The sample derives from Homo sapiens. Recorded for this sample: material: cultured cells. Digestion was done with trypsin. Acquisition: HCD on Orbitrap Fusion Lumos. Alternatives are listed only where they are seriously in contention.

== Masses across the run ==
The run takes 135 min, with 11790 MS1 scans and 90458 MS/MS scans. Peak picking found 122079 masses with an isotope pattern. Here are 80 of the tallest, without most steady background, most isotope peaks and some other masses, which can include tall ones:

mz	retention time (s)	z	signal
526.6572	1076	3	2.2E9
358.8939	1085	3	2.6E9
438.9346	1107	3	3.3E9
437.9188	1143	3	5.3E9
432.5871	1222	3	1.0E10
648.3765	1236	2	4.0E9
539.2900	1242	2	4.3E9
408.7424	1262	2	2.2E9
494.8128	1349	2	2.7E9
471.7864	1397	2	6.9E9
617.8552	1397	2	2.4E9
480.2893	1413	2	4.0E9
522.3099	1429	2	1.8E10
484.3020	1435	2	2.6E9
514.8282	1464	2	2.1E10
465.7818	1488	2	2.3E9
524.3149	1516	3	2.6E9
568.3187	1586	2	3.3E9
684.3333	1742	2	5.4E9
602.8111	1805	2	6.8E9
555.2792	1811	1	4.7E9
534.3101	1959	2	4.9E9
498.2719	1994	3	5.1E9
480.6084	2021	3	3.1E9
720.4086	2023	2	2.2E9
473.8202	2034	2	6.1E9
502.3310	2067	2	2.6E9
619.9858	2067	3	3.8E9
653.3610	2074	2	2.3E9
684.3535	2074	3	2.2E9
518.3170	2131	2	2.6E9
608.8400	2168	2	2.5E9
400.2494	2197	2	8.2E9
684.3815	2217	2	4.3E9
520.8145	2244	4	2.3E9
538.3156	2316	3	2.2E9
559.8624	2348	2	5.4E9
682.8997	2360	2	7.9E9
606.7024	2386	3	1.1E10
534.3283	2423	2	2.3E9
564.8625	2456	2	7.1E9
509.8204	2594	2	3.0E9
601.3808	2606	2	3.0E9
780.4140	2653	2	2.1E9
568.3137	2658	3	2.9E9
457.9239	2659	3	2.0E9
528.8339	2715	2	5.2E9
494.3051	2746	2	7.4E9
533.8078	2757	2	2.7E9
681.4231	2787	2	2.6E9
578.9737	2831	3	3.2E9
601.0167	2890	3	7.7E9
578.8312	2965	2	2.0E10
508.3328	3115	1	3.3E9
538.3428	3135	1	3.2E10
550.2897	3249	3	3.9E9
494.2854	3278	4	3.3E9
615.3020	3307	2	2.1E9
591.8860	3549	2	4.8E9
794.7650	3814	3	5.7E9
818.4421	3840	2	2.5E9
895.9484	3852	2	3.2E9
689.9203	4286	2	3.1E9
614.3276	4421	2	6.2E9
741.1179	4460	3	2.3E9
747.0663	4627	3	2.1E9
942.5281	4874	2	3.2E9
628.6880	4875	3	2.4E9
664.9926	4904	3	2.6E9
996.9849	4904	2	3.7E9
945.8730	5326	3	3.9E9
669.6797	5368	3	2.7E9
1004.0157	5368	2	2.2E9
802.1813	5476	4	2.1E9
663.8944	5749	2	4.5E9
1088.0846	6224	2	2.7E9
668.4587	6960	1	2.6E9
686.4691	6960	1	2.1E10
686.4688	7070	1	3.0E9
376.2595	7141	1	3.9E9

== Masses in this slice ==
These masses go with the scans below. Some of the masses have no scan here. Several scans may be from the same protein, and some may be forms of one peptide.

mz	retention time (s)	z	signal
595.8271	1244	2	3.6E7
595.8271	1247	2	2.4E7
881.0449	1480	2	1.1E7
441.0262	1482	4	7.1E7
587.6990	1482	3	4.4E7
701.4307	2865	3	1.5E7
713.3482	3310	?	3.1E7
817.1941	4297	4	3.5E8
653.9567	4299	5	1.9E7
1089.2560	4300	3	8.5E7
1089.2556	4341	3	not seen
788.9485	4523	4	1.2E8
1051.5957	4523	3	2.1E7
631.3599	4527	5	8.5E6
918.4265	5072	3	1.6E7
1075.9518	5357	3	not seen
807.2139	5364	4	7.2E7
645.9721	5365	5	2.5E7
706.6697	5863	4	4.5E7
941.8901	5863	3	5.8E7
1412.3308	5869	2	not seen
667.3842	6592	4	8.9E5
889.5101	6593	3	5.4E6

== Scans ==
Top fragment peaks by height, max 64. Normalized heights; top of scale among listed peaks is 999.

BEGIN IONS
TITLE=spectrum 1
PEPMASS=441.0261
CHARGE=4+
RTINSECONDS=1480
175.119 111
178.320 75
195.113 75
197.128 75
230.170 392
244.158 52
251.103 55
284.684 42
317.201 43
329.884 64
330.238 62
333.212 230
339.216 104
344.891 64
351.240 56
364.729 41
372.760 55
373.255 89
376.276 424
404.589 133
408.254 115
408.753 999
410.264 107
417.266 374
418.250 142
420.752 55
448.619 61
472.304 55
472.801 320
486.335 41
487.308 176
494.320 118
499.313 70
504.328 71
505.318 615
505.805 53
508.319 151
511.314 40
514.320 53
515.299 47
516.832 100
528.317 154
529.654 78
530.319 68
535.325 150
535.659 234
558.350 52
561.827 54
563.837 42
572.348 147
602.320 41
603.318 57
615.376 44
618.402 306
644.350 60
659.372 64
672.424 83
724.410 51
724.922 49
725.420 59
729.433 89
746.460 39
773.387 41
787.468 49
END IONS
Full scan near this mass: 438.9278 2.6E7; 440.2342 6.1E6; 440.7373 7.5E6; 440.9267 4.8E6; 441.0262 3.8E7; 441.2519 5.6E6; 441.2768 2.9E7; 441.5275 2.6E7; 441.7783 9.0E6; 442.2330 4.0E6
What each peak is: 376.276: y1 | 505.318: y2 | 618.402: y3 | 746.460: y4 | 472.304: b3 | 472.801: b5(2+) | 508.319: b6(2+) | 339.216: b6(3+) | 572.348: b7(2+) | 487.308: y2-H2O | 244.158: y2-H2O(2+) | 729.433: y4-NH3 | 364.729: y4-H2O(2+) | 499.313: b6-H2O(2+) | 563.837: b7-NH3(2+) | 230.170: tag ion
Interpretation: GK[+229.1629]GDK[+229.1629]AQIEK[+229.1629]
Match confidence: high, 99%
Protein: 60 kDa heat shock protein, mitochondrial (HSPD1, P10809)

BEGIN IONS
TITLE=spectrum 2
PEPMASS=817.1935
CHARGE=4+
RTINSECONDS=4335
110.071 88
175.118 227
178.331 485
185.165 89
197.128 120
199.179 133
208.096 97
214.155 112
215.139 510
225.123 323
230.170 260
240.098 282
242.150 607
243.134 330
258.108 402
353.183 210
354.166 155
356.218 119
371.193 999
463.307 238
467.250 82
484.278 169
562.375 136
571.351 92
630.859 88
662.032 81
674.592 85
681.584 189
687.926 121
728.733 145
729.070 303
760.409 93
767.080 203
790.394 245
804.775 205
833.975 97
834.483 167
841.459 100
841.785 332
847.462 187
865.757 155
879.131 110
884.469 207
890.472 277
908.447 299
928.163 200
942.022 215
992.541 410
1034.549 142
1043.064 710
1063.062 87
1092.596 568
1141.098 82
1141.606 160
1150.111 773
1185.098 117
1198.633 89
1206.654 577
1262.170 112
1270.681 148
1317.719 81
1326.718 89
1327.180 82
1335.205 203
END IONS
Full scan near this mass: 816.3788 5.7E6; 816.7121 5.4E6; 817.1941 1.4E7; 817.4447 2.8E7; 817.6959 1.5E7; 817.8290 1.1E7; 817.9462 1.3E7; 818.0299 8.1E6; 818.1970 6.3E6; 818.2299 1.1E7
What each peak is: 175.118: y1 | 687.926: y7(2+) | 833.975: y9(2+) | 942.022: y11(2+) | 992.541: y12(2+) | 662.032: y12(3+) | 1043.064: y13(2+) | 1092.596: y14(2+) | 728.733: y14(3+) | 1150.111: y15(2+) | 767.080: y15(3+) | 1206.654: y16(2+) | 804.775: y16(3+) | 1270.681: y17(2+) | 847.462: y17(3+) | 1335.205: y18(2+) | 890.472: y18(3+) | 928.163: y19(3+) | 242.150: b2 | 371.193: b3 | 484.278: b4 | 1034.549: y13-NH3(2+) | 1141.098: y15-H2O(2+) | 1141.606: y15-NH3(2+) | 1262.170: y17-NH3(2+) | 225.123: b2-NH3 | 353.183: b3-H2O | 354.166: b3-NH3 | 467.250: b4-NH3 | 214.155: a2 | 215.139: int EI-CO | 240.098: int QE-H2O | 243.134: int EI | 258.108: int QE | 356.218: int EII | 230.170: tag ion | 729.070: y14(3+) iso1 | 834.483: y9(2+) iso1
Interpretation: IQEIIEQLDVTTSEYEK[+229.1629]EK[+229.1629]LNER
Match confidence: high, 99%
Protein: 60 kDa heat shock protein, mitochondrial (HSPD1, P10809)

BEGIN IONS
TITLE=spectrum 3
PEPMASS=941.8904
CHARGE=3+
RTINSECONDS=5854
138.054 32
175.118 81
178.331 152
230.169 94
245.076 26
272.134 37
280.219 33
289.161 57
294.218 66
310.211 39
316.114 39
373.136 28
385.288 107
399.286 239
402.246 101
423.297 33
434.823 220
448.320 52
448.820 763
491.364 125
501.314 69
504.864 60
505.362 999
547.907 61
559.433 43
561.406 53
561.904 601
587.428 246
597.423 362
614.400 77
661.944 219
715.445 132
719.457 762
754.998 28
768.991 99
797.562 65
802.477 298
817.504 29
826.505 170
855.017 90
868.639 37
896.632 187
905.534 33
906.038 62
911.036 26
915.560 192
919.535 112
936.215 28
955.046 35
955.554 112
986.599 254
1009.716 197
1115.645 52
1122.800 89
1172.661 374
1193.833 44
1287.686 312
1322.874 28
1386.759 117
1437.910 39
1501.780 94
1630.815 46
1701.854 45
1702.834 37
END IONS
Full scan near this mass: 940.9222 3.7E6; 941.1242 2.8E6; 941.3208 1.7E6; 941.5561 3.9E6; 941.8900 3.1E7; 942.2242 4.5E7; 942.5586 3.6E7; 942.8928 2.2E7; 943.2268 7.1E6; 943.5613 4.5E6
What each peak is: 175.118: y1 | 289.161: y2 | 402.246: y3 | 501.314: y4 | 614.400: y5 | 715.445: y6 | 802.477: y7 | 915.560: y8 | 986.599: y9 | 1115.645: y10 | 1172.661: y11 | 1287.686: y12 | 1386.759: y13 | 1501.780: y14 | 1630.815: y15 | 1701.854: y16 | 587.428: b1 | 294.218: b1(2+) | 797.562: b3 | 399.286: b3(2+) | 896.632: b4 | 448.820: b4(2+) | 1009.716: b5 | 505.362: b5(2+) | 1122.800: b6 | 561.904: b6(2+) | 1193.833: b7 | 597.423: b7(2+) | 1322.874: b8 | 661.944: b8(2+) | 1437.910: b9 | 719.457: b9(2+) | 768.991: b10(2+) | 826.505: b11(2+) | 855.017: b12(2+) | 919.535: b13(2+) | 955.046: b14(2+) | 272.134: y2-NH3 | 817.504: b11-H2O(2+) | 559.433: a1 | 868.639: a4 | 936.215: precursor-NH3(3+) | 245.076: int ED | 310.211: int PLV | 316.114: int AED | 373.136: int DGEA | 423.297: int PLVI | 230.169: tag ion
Interpretation: [+229.1629]-K[+229.1629]PLVIIAEDVDGEALSTLVLNR
Match confidence: high, 99%
Protein: 60 kDa heat shock protein, mitochondrial (HSPD1, P10809)

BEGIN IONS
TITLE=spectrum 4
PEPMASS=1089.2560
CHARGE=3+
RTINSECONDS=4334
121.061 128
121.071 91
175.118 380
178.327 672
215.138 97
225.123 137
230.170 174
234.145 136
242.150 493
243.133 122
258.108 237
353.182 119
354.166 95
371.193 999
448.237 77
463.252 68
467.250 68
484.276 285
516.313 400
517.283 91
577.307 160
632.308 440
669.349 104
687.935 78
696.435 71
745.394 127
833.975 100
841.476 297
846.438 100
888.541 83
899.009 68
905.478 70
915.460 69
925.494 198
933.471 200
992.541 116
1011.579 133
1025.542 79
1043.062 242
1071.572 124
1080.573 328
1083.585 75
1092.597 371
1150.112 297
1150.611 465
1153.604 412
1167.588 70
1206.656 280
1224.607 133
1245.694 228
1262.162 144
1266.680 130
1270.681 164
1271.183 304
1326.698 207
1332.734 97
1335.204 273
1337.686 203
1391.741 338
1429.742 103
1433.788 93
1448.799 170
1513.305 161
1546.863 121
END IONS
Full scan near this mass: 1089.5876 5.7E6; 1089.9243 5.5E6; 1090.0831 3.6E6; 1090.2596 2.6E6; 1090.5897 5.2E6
Same neutral mass as scan 2, at another charge and at about the same time. The peaks in common include scan 2's y9(2+), y12(2+), y13(2+), y14(2+), y15(2+), y16(2+), y17(2+) and y18(2+).
What each peak is: 175.118: y1 | 888.541: y5 | 833.975: y9(2+) | 992.541: y12(2+) | 1043.062: y13(2+) | 1092.597: y14(2+) | 1150.112: y15(2+) | 1206.656: y16(2+) | 1270.681: y17(2+) | 1335.204: y18(2+) | 1391.741: y19(2+) | 242.150: b2 | 371.193: b3 | 484.276: b4 | 1262.162: y17-NH3(2+) | 1326.698: y18-NH3(2+) | 225.123: b2-NH3 | 353.182: b3-H2O | 354.166: b3-NH3 | 467.250: b4-NH3 | 1083.585: precursor-NH3(3+) | 215.138: int EI-CO | 243.133: int EI | 258.108: int QE | 230.170: tag ion | 1150.611: y15(2+) iso1 | 1271.183: y17(2+) iso1
Interpretation: IQEIIEQLDVTTSEYEK[+229.1629]EK[+229.1629]LNER
Match confidence: high, 99%
Protein: 60 kDa heat shock protein, mitochondrial (HSPD1, P10809)

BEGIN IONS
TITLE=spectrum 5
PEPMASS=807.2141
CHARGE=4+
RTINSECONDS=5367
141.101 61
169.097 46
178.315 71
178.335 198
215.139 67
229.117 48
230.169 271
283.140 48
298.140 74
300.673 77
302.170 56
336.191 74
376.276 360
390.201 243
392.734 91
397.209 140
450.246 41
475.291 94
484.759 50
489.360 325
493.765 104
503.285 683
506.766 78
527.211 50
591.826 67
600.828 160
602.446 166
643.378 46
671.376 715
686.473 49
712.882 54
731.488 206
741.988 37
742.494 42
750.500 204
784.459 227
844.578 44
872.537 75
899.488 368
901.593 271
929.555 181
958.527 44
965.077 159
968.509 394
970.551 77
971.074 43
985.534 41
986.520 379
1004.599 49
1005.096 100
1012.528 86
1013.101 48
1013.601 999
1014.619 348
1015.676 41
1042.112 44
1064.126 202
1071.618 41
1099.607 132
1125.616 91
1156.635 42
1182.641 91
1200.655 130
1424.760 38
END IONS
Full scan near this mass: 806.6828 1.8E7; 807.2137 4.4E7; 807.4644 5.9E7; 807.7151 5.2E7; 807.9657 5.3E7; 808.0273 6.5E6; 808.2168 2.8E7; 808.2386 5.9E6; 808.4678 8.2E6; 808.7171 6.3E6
What each peak is: 376.276: y1 | 489.360: y2 | 602.446: y3 | 731.488: y4 | 844.578: y5 | 901.593: y6 | 686.473: y8(2+) | 750.500: y9(2+) | 872.537: y11(2+) | 929.555: y12(2+) | 965.077: y13(2+) | 1013.601: y14(2+) | 1064.126: y15(2+) | 390.201: b1 | 503.285: b2 | 671.376: b4 | 784.459: b5 | 899.488: b6 | 986.520: b7 | 1099.607: b8 | 1200.655: b9 | 741.988: y9-NH3(2+) | 1004.599: y14-H2O(2+) | 1005.096: y14-NH3(2+) | 968.509: b7-H2O | 1182.641: b9-H2O | 475.291: a2 | 643.378: a4 | 958.527: a7 | 141.101: int PA-CO | 169.097: int PA | 215.139: int LT | 229.117: int LD | 283.140: int PAN | 302.170: int SLT | 397.209: int PALD | 527.211: int PANED | 230.169: tag ion | 742.494: y9-NH3(2+) iso1
Interpretation: [+229.1629]-C[+57.0215]IPALDSLTPANEDQK[+229.1629]IGIEIIK[+229.1629]
Match confidence: high, 99%
Protein: 60 kDa heat shock protein, mitochondrial (HSPD1, P10809)

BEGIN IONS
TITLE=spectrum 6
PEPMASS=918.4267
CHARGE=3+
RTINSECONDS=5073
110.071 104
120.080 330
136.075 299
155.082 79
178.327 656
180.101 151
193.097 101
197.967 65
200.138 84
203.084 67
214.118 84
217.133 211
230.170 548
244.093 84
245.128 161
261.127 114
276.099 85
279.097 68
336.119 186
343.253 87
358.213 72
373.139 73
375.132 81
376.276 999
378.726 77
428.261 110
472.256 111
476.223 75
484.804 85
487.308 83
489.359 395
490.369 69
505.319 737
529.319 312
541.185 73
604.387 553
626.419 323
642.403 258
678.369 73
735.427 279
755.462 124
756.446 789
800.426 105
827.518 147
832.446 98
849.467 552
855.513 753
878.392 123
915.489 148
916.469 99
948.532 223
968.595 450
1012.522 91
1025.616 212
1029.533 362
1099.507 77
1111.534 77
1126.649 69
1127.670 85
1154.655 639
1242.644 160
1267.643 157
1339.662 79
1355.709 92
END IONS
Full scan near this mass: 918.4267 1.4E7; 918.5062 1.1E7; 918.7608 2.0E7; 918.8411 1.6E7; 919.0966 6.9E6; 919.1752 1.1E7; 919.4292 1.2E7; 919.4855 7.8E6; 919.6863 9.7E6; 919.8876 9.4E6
What each peak is: 376.276: y1 | 505.319: y2 | 604.387: y3 | 735.427: y4 | 849.467: y5 | 948.532: y6 | 261.127: b2 | 878.392: b8 | 487.308: y2-H2O | 832.446: y5-NH3 | 244.093: int AGD | 336.119: int GYD | 375.132: int MAGD | 120.080: imm. F | 136.075: imm. Y | 230.170: tag ion
Interpretation: IM[+15.9949]QSSSEVGYDAMAGDFVNMVEK[+229.1629]
Match confidence: fairly high, 90%
Protein: 60 kDa heat shock protein, mitochondrial (HSPD1, P10809)

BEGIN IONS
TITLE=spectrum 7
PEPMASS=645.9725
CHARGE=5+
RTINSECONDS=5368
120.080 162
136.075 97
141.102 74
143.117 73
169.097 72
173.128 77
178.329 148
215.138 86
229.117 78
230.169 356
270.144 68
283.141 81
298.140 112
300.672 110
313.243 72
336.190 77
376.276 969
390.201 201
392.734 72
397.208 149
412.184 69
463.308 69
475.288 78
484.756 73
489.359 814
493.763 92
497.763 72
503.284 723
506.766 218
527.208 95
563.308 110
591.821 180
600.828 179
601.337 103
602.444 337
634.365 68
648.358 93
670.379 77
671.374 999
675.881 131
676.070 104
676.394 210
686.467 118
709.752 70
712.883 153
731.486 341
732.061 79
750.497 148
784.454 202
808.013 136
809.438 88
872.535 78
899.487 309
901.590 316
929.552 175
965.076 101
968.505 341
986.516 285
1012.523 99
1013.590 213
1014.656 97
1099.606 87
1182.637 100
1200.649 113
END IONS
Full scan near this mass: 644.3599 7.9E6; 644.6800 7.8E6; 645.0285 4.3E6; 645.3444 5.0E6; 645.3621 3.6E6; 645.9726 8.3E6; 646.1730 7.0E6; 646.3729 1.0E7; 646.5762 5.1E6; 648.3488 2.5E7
Same neutral mass as scan 5, in a different charge state and at about the same time. Recurring here: scan 5's y3, y4, y6, y8(2+), y9(2+), y11(2+), y12(2+) and y13(2+).
What each peak is: 376.276: y1 | 489.359: y2 | 602.444: y3 | 731.486: y4 | 901.590: y6 | 686.467: y8(2+) | 750.497: y9(2+) | 808.013: y10(2+) | 872.535: y11(2+) | 929.552: y12(2+) | 965.076: y13(2+) | 676.070: y14(3+) | 709.752: y15(3+) | 390.201: b1 | 503.284: b2 | 671.374: b4 | 784.454: b5 | 899.487: b6 | 986.516: b7 | 1099.606: b8 | 1200.649: b9 | 968.505: b7-H2O | 1182.637: b9-H2O | 475.288: a2 | 141.102: int PA-CO | 169.097: int PA | 215.138: int LT | 229.117: int LD | 270.144: int TPA | 283.141: int PAN | 397.208: int PALD | 412.184: int PANE | 527.208: int PANED | 230.169: tag ion
Interpretation: [+229.1629]-C[+57.0215]IPALDSLTPANEDQK[+229.1629]IGIEIIK[+229.1629]
Match confidence: high, 99%
Protein: 60 kDa heat shock protein, mitochondrial (HSPD1, P10809)

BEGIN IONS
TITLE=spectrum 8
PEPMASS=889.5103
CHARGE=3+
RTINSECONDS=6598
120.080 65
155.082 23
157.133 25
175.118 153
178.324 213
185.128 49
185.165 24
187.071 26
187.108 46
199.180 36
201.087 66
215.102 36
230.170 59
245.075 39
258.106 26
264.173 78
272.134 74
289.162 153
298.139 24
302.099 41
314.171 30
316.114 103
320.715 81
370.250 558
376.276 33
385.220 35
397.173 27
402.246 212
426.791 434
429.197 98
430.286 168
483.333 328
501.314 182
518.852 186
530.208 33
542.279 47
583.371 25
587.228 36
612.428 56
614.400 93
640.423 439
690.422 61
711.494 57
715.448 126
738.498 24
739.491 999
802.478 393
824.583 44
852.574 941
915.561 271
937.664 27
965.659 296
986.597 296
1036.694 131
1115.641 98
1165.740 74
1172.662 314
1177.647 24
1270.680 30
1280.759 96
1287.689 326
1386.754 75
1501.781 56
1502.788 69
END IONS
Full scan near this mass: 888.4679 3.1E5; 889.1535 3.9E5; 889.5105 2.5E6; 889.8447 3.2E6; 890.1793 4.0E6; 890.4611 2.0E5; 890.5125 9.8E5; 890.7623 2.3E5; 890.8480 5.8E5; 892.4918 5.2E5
Against scan 3, the neutral mass is about 157.14 Da lighter. The peaks in common include that scan's y7, y8, y9, y10, y11, y12, y13 and y14. Moved by the same mass, divided by the ion's charge: scan 3's b1 to 430.286, b3 to 640.423, b3(2+) to 320.715, b4 to 739.491, b4(2+) to 370.250.
What each peak is: 175.118: y1 | 289.162: y2 | 402.246: y3 | 501.314: y4 | 614.400: y5 | 715.448: y6 | 802.478: y7 | 915.561: y8 | 986.597: y9 | 1115.641: y10 | 1172.662: y11 | 1287.689: y12 | 1386.754: y13 | 1501.781: y14 | 430.286: b1 | 264.173: b2(2+) | 640.423: b3 | 320.715: b3(2+) | 739.491: b4 | 370.250: b4(2+) | 852.574: b5 | 426.791: b5(2+) | 965.659: b6 | 483.333: b6(2+) | 1036.694: b7 | 518.852: b7(2+) | 1165.740: b8 | 583.371: b8(2+) | 1280.759: b9 | 690.422: b10(2+) | 272.134: y2-NH3 | 385.220: y3-NH3 | 612.428: a3 | 711.494: a4 | 824.583: a5 | 937.664: a6 | 157.133: int IA-CO | 185.128: int IA | 187.071: int GE | 187.108: int DV-CO | 201.087: int AE | 215.102: int DV | 245.075: int ED | 258.106: int GEA | 302.099: int DGE | 314.171: int IAE | 316.114: int AED | 429.197: int IAED | 230.170: tag ion | 1502.788: y14 iso1
Interpretation: [+229.1629]-K[+72.0211]PLVIIAEDVDGEALSTLVLNR
Match confidence: medium, 75%
Protein: 60 kDa heat shock protein, mitochondrial (HSPD1, P10809), if the peptide is right

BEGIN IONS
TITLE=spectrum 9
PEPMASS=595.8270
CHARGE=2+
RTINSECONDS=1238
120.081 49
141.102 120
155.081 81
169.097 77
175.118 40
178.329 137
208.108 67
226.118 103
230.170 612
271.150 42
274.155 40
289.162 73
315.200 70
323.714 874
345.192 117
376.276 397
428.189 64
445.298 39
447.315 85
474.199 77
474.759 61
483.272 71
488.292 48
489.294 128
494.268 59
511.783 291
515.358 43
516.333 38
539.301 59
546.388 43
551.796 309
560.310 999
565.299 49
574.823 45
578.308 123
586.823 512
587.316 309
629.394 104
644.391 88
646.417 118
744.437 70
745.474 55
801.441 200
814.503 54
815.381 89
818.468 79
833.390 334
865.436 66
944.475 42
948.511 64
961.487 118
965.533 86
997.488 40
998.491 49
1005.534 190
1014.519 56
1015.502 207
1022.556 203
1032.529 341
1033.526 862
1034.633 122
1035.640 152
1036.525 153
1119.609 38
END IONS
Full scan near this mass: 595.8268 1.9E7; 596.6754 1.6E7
What each peak is: 376.276: y1 | 646.417: y3 | 818.468: y5 | 965.533: y6 | 483.272: y6(2+) | 1022.556: y7 | 511.783: y7(2+) | 1119.609: y8 | 560.310: y8(2+) | 169.097: b2 | 226.118: b3 | 815.381: b8 | 629.394: y3-NH3 | 801.441: y5-NH3 | 948.511: y6-NH3 | 474.759: y6-NH3(2+) | 1005.534: y7-NH3 | 551.796: y8-NH3(2+) | 208.108: b3-H2O | 141.102: a2 | 586.823: precursor-H2O(2+) | 587.316: precursor-NH3(2+) | 155.081: int PG | 271.150: int NR | 474.199: int PGFGD | 120.081: imm. F | 230.170: tag ion
Interpretation: APGFGDNRK[+229.1629]
Match confidence: high, 99%
Protein: 60 kDa heat shock protein, mitochondrial (HSPD1, P10809)

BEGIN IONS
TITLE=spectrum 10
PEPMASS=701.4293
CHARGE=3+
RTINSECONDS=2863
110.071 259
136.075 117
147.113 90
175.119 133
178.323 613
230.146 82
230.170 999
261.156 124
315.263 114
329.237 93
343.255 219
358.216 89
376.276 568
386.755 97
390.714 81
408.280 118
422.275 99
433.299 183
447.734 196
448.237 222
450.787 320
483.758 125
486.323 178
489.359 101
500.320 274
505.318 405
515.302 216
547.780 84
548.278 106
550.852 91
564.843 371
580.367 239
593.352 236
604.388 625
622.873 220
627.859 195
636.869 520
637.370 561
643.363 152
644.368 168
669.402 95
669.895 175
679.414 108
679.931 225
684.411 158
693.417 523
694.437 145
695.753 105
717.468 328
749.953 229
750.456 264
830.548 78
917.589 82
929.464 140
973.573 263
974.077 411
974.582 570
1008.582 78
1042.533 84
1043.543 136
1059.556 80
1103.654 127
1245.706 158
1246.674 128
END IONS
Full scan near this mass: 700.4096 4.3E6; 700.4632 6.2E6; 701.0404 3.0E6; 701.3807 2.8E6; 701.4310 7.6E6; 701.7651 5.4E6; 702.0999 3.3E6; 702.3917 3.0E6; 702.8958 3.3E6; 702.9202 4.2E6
What each peak is: 376.276: y1 | 505.318: y2 | 604.388: y3 | 717.468: y4 | 830.548: y5 | 917.589: y6 | 1103.654: y8 | 386.755: b3(2+) | 422.275: b4(2+) | 450.787: b5(2+) | 500.320: b6(2+) | 564.843: b7(2+) | 593.352: b8(2+) | 636.869: b9(2+) | 693.417: b10(2+) | 749.953: b11(2+) | 627.859: b9-H2O(2+) | 684.411: b10-H2O(2+) | 695.753: precursor-NH3(3+) | 230.170: tag ion | 637.370: b9(2+) iso1 | 750.456: b11(2+) iso1
Interpretation: [+229.1629]-AK[+229.1629]NAGVEGSLIVEK[+229.1629]
Match confidence: high, 99%
Protein: 60 kDa heat shock protein, mitochondrial (HSPD1, P10809)

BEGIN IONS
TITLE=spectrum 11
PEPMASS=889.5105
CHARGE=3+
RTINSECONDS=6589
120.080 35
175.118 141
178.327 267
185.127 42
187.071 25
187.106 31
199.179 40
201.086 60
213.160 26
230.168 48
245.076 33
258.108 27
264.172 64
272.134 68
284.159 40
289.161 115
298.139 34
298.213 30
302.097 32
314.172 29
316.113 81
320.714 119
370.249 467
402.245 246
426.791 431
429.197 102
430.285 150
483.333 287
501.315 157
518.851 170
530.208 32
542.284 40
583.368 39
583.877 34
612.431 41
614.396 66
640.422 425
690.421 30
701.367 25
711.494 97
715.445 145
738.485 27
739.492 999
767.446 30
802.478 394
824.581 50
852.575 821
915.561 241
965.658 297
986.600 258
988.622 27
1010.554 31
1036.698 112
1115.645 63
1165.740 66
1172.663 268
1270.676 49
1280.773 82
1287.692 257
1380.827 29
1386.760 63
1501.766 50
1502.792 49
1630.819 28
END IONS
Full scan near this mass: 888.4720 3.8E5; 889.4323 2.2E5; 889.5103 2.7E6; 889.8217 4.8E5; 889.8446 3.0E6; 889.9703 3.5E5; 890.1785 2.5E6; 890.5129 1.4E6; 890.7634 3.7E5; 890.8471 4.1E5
Compared with scan 3, this peptide measures about 157.14 Da lighter. Shared peaks include scan 3's y7, y8, y9, y10, y11, y12, y13 and y15. Moved by the same mass, divided by the ion's charge: that scan's b1 to 430.285, b3 to 640.422, b3(2+) to 320.714, b4 to 739.492, b4(2+) to 370.249.
What each peak is: 175.118: y1 | 289.161: y2 | 402.245: y3 | 501.315: y4 | 614.396: y5 | 715.445: y6 | 802.478: y7 | 915.561: y8 | 986.600: y9 | 1115.645: y10 | 1172.663: y11 | 1287.692: y12 | 1386.760: y13 | 1630.819: y15 | 430.285: b1 | 264.172: b2(2+) | 640.422: b3 | 320.714: b3(2+) | 739.492: b4 | 370.249: b4(2+) | 852.575: b5 | 426.791: b5(2+) | 965.658: b6 | 483.333: b6(2+) | 1036.698: b7 | 518.851: b7(2+) | 1165.740: b8 | 583.368: b8(2+) | 1280.773: b9 | 690.421: b10(2+) | 272.134: y2-NH3 | 1270.676: y12-NH3 | 767.446: b12-H2O(2+) | 612.431: a3 | 711.494: a4 | 824.581: a5 | 185.127: int IA | 187.071: int GE | 201.086: int AE | 213.160: int LV | 245.076: int ED | 258.108: int GEA | 298.213: int IIA | 302.097: int DGE | 314.172: int IAE | 316.113: int AED | 429.197: int IAED | 230.168: tag ion
Interpretation: [+229.1629]-K[+72.0211]PLVIIAEDVDGEALSTLVLNR
Match confidence: medium, 75%
Protein: 60 kDa heat shock protein, mitochondrial (HSPD1, P10809), if the peptide is right

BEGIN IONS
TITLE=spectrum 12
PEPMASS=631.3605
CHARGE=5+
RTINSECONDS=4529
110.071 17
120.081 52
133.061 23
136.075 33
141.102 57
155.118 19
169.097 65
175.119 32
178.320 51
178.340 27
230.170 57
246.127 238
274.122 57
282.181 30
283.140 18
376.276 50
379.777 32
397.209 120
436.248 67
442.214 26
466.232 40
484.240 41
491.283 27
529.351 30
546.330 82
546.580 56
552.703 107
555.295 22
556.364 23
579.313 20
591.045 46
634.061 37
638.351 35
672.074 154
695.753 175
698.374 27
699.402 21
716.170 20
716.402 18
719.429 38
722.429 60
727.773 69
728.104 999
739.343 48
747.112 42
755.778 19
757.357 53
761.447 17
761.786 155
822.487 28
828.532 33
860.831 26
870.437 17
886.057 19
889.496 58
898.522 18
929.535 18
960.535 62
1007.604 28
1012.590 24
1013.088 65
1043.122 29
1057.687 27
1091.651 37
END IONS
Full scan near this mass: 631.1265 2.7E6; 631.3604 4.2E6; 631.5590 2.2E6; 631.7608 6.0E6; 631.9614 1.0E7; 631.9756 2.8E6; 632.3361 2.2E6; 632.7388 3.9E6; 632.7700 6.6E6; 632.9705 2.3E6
What each peak is: 175.119: y1 | 379.777: y4(2+) | 1057.687: y7 | 529.351: y7(2+) | 552.703: y10(3+) | 886.057: y11(2+) | 591.045: y11(3+) | 634.061: y12(3+) | 1007.604: y13(2+) | 672.074: y13(3+) | 1043.122: y14(2+) | 695.753: y14(3+) | 1091.651: y15(2+) | 728.104: y15(3+) | 761.786: y16(3+) | 274.122: b2 | 442.214: b4 | 555.295: b5 | 757.357: b7 | 870.437: b8 | 739.343: b7-H2O | 246.127: a2 | 141.102: int PA-CO | 169.097: int PA | 282.181: int IPA | 283.140: int PAN | 397.209: int PALD | 484.240: int PALDS | 230.170: tag ion
Interpretation: C[+57.0215]IPALDSLTPANEDQK[+229.1629]IGIEIIK[+229.1629]R
Match confidence: high, 99%
Protein: 60 kDa heat shock protein, mitochondrial (HSPD1, P10809)

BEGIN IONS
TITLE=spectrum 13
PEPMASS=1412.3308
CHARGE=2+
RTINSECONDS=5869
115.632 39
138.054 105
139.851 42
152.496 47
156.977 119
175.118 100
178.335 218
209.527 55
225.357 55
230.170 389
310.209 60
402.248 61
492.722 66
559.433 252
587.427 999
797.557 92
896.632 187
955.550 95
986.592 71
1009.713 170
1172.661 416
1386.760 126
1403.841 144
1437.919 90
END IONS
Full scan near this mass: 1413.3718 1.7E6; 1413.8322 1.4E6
The same neutral mass as scan 3, at another charge and at about the same time. Shared peaks include that scan's b4, b5, b9, y1, y3, y9, y11 and y13.
What each peak is: 175.118: y1 | 402.248: y3 | 986.592: y9 | 1172.661: y11 | 1386.760: y13 | 587.427: b1 | 797.557: b3 | 896.632: b4 | 1009.713: b5 | 1437.919: b9 | 559.433: a1 | 1403.841: precursor-NH3(2+) | 310.209: int PLV | 230.170: tag ion
Interpretation: [+229.1629]-K[+229.1629]PLVIIAEDVDGEALSTLVLNR
Match confidence: fairly high, 90%
Protein: 60 kDa heat shock protein, mitochondrial (HSPD1, P10809)

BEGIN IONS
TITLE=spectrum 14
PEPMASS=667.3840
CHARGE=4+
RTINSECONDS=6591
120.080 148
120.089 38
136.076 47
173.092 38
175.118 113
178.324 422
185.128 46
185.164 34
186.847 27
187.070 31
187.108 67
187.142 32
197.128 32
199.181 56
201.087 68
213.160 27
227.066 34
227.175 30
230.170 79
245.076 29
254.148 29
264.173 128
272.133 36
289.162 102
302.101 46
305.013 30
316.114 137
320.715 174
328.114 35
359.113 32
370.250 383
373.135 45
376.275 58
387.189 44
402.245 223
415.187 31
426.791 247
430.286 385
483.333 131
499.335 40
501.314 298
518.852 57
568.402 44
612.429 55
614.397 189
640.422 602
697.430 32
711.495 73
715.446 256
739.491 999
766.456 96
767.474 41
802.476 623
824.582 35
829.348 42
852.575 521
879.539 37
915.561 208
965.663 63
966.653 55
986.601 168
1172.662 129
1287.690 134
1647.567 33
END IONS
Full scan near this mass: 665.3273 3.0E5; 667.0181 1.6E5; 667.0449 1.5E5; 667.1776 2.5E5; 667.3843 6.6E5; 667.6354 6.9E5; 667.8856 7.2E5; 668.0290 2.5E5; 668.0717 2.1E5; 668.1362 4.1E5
Compared with scan 13, the neutral mass is about 157.14 Da lighter. The peaks in common include that scan's y1, y3, y9 and y11. Shifted by that mass: that scan's b1 to 430.286, b3 to 640.422, b4 to 739.491, b5 to 852.575.
What each peak is: 175.118: y1 | 289.162: y2 | 402.245: y3 | 501.314: y4 | 614.397: y5 | 715.446: y6 | 802.476: y7 | 915.561: y8 | 986.601: y9 | 1172.662: y11 | 1287.690: y12 | 430.286: b1 | 264.173: b2(2+) | 640.422: b3 | 320.715: b3(2+) | 739.491: b4 | 370.250: b4(2+) | 852.575: b5 | 426.791: b5(2+) | 965.663: b6 | 483.333: b6(2+) | 518.852: b7(2+) | 272.133: y2-NH3 | 697.430: y6-H2O | 612.429: a3 | 711.495: a4 | 824.582: a5 | 173.092: int AE-CO | 185.128: int IA | 185.164: int LV-CO | 187.070: int GE | 199.181: int II-CO | 201.087: int AE | 213.160: int LV | 227.066: int ED-H2O | 227.175: int II | 245.076: int ED | 302.101: int DGE | 316.114: int AED | 373.135: int DGEA | 230.170: tag ion
Interpretation: [+229.1629]-K[+72.0211]PLVIIAEDVDGEALSTLVLNR
Match confidence: medium, 75%
Protein: 60 kDa heat shock protein, mitochondrial (HSPD1, P10809), if the peptide is right

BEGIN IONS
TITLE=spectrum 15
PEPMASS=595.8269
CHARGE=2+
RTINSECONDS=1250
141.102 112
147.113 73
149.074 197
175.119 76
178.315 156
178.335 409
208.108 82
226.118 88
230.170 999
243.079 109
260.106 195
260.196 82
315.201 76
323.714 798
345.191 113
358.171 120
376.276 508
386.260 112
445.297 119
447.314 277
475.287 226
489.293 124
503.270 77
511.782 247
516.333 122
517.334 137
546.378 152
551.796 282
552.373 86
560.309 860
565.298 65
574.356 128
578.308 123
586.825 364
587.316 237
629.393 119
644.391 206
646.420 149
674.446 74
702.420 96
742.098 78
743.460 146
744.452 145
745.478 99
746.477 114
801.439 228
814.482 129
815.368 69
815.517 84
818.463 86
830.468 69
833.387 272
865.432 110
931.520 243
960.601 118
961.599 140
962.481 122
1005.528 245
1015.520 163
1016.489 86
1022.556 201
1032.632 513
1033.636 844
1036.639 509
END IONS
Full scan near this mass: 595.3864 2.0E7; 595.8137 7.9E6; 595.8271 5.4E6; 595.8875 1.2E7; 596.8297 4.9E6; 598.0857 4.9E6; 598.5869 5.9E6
Same precursor as scan 9 and at about the same time. The peaks in common include that scan's b3, y1, y3, y5, y7, y7(2+) and y8(2+).
What each peak is: 376.276: y1 | 646.420: y3 | 818.463: y5 | 1022.556: y7 | 511.782: y7(2+) | 560.309: y8(2+) | 226.118: b3 | 629.393: y3-NH3 | 801.439: y5-NH3 | 1005.528: y7-NH3 | 503.270: y7-NH3(2+) | 551.796: y8-NH3(2+) | 208.108: b3-H2O | 141.102: a2 | 586.825: precursor-H2O(2+) | 587.316: precursor-NH3(2+) | 230.170: tag ion
Interpretation: APGFGDNRK[+229.1629]
Match confidence: high, 99%
Protein: 60 kDa heat shock protein, mitochondrial (HSPD1, P10809)

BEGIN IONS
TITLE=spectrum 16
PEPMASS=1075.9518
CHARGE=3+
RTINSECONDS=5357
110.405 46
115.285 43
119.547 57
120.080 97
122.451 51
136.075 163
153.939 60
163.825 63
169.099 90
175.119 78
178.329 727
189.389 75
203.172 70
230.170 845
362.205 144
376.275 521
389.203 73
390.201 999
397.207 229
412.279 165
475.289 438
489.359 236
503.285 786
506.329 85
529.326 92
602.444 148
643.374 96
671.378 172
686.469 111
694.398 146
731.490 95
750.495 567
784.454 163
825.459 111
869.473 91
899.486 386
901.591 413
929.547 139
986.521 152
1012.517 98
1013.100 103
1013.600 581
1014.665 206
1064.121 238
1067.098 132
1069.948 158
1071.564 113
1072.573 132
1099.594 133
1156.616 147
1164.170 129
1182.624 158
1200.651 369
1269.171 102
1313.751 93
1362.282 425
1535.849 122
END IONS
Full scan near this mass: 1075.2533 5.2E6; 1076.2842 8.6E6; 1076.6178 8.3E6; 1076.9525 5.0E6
Same neutral mass as scan 5, in a different charge state and at about the same time. Recurring here: that scan's y3, y4, y6, y8(2+), y9(2+), y12(2+), y14(2+) and y15(2+).
What each peak is: 376.275: y1 | 489.359: y2 | 602.444: y3 | 731.490: y4 | 901.591: y6 | 1014.665: y7 | 686.469: y8(2+) | 750.495: y9(2+) | 929.547: y12(2+) | 1013.600: y14(2+) | 1064.121: y15(2+) | 1164.170: y17(2+) | 1313.751: y20(2+) | 1362.282: y21(2+) | 390.201: b1 | 503.285: b2 | 671.378: b4 | 784.454: b5 | 899.486: b6 | 986.521: b7 | 1099.594: b8 | 1200.651: b9 | 1182.624: b9-H2O | 362.205: a1 | 475.289: a2 | 643.374: a4 | 1069.948: precursor-H2O(3+) | 169.099: int PA | 397.207: int PALD | 230.170: tag ion
Interpretation: [+229.1629]-C[+57.0215]IPALDSLTPANEDQK[+229.1629]IGIEIIK[+229.1629]
Match confidence: high, 99%
Protein: 60 kDa heat shock protein, mitochondrial (HSPD1, P10809)

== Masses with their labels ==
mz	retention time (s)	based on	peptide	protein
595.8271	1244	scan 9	APGFGDNRK[+229.1629]	HSPD1
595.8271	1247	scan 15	APGFGDNRK[+229.1629]	HSPD1
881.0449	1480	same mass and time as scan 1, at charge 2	GK[+229.1629]GDK[+229.1629]AQIEK[+229.1629]	HSPD1
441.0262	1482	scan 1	GK[+229.1629]GDK[+229.1629]AQIEK[+229.1629]	HSPD1
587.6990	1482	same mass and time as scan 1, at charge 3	GK[+229.1629]GDK[+229.1629]AQIEK[+229.1629]	HSPD1
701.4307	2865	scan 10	[+229.1629]-AK[+229.1629]NAGVEGSLIVEK[+229.1629]	HSPD1
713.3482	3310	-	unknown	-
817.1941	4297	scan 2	IQEIIEQLDVTTSEYEK[+229.1629]EK[+229.1629]LNER	HSPD1
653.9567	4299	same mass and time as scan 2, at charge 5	IQEIIEQLDVTTSEYEK[+229.1629]EK[+229.1629]LNER	HSPD1
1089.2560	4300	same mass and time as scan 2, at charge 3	IQEIIEQLDVTTSEYEK[+229.1629]EK[+229.1629]LNER	HSPD1
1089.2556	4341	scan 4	IQEIIEQLDVTTSEYEK[+229.1629]EK[+229.1629]LNER	HSPD1
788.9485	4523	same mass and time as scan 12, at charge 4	C[+57.0215]IPALDSLTPANEDQK[+229.1629]IGIEIIK[+229.1629]R	HSPD1
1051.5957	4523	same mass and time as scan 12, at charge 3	C[+57.0215]IPALDSLTPANEDQK[+229.1629]IGIEIIK[+229.1629]R	HSPD1
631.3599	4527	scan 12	C[+57.0215]IPALDSLTPANEDQK[+229.1629]IGIEIIK[+229.1629]R	HSPD1
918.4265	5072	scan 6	IM[+15.9949]QSSSEVGYDAMAGDFVNMVEK[+229.1629]	HSPD1
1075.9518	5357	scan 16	[+229.1629]-C[+57.0215]IPALDSLTPANEDQK[+229.1629]IGIEIIK[+229.1629]	HSPD1
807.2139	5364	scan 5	[+229.1629]-C[+57.0215]IPALDSLTPANEDQK[+229.1629]IGIEIIK[+229.1629]	HSPD1
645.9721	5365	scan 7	[+229.1629]-C[+57.0215]IPALDSLTPANEDQK[+229.1629]IGIEIIK[+229.1629]	HSPD1
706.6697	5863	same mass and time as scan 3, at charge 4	[+229.1629]-K[+229.1629]PLVIIAEDVDGEALSTLVLNR	HSPD1
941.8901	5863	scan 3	[+229.1629]-K[+229.1629]PLVIIAEDVDGEALSTLVLNR	HSPD1
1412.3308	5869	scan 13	[+229.1629]-K[+229.1629]PLVIIAEDVDGEALSTLVLNR	HSPD1
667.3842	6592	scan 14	[+229.1629]-K[+72.0211]PLVIIAEDVDGEALSTLVLNR (uncertain)	HSPD1, if the peptide is right
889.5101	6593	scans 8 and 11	[+229.1629]-K[+72.0211]PLVIIAEDVDGEALSTLVLNR (uncertain)	HSPD1, if the peptide is right

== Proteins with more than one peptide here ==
- Scans 1, 2, 3, 4, 5, 6, 7, 9, 10, 12, 13, 15 and 16: 8 peptides of 60 kDa heat shock protein, mitochondrial (HSPD1, P10809). These scans cover residues 269-290, 302-310, 360-369, 371-393, 447-470 and 480-516 of its 573 residues. Scans 8, 11 and 14 may belong here too.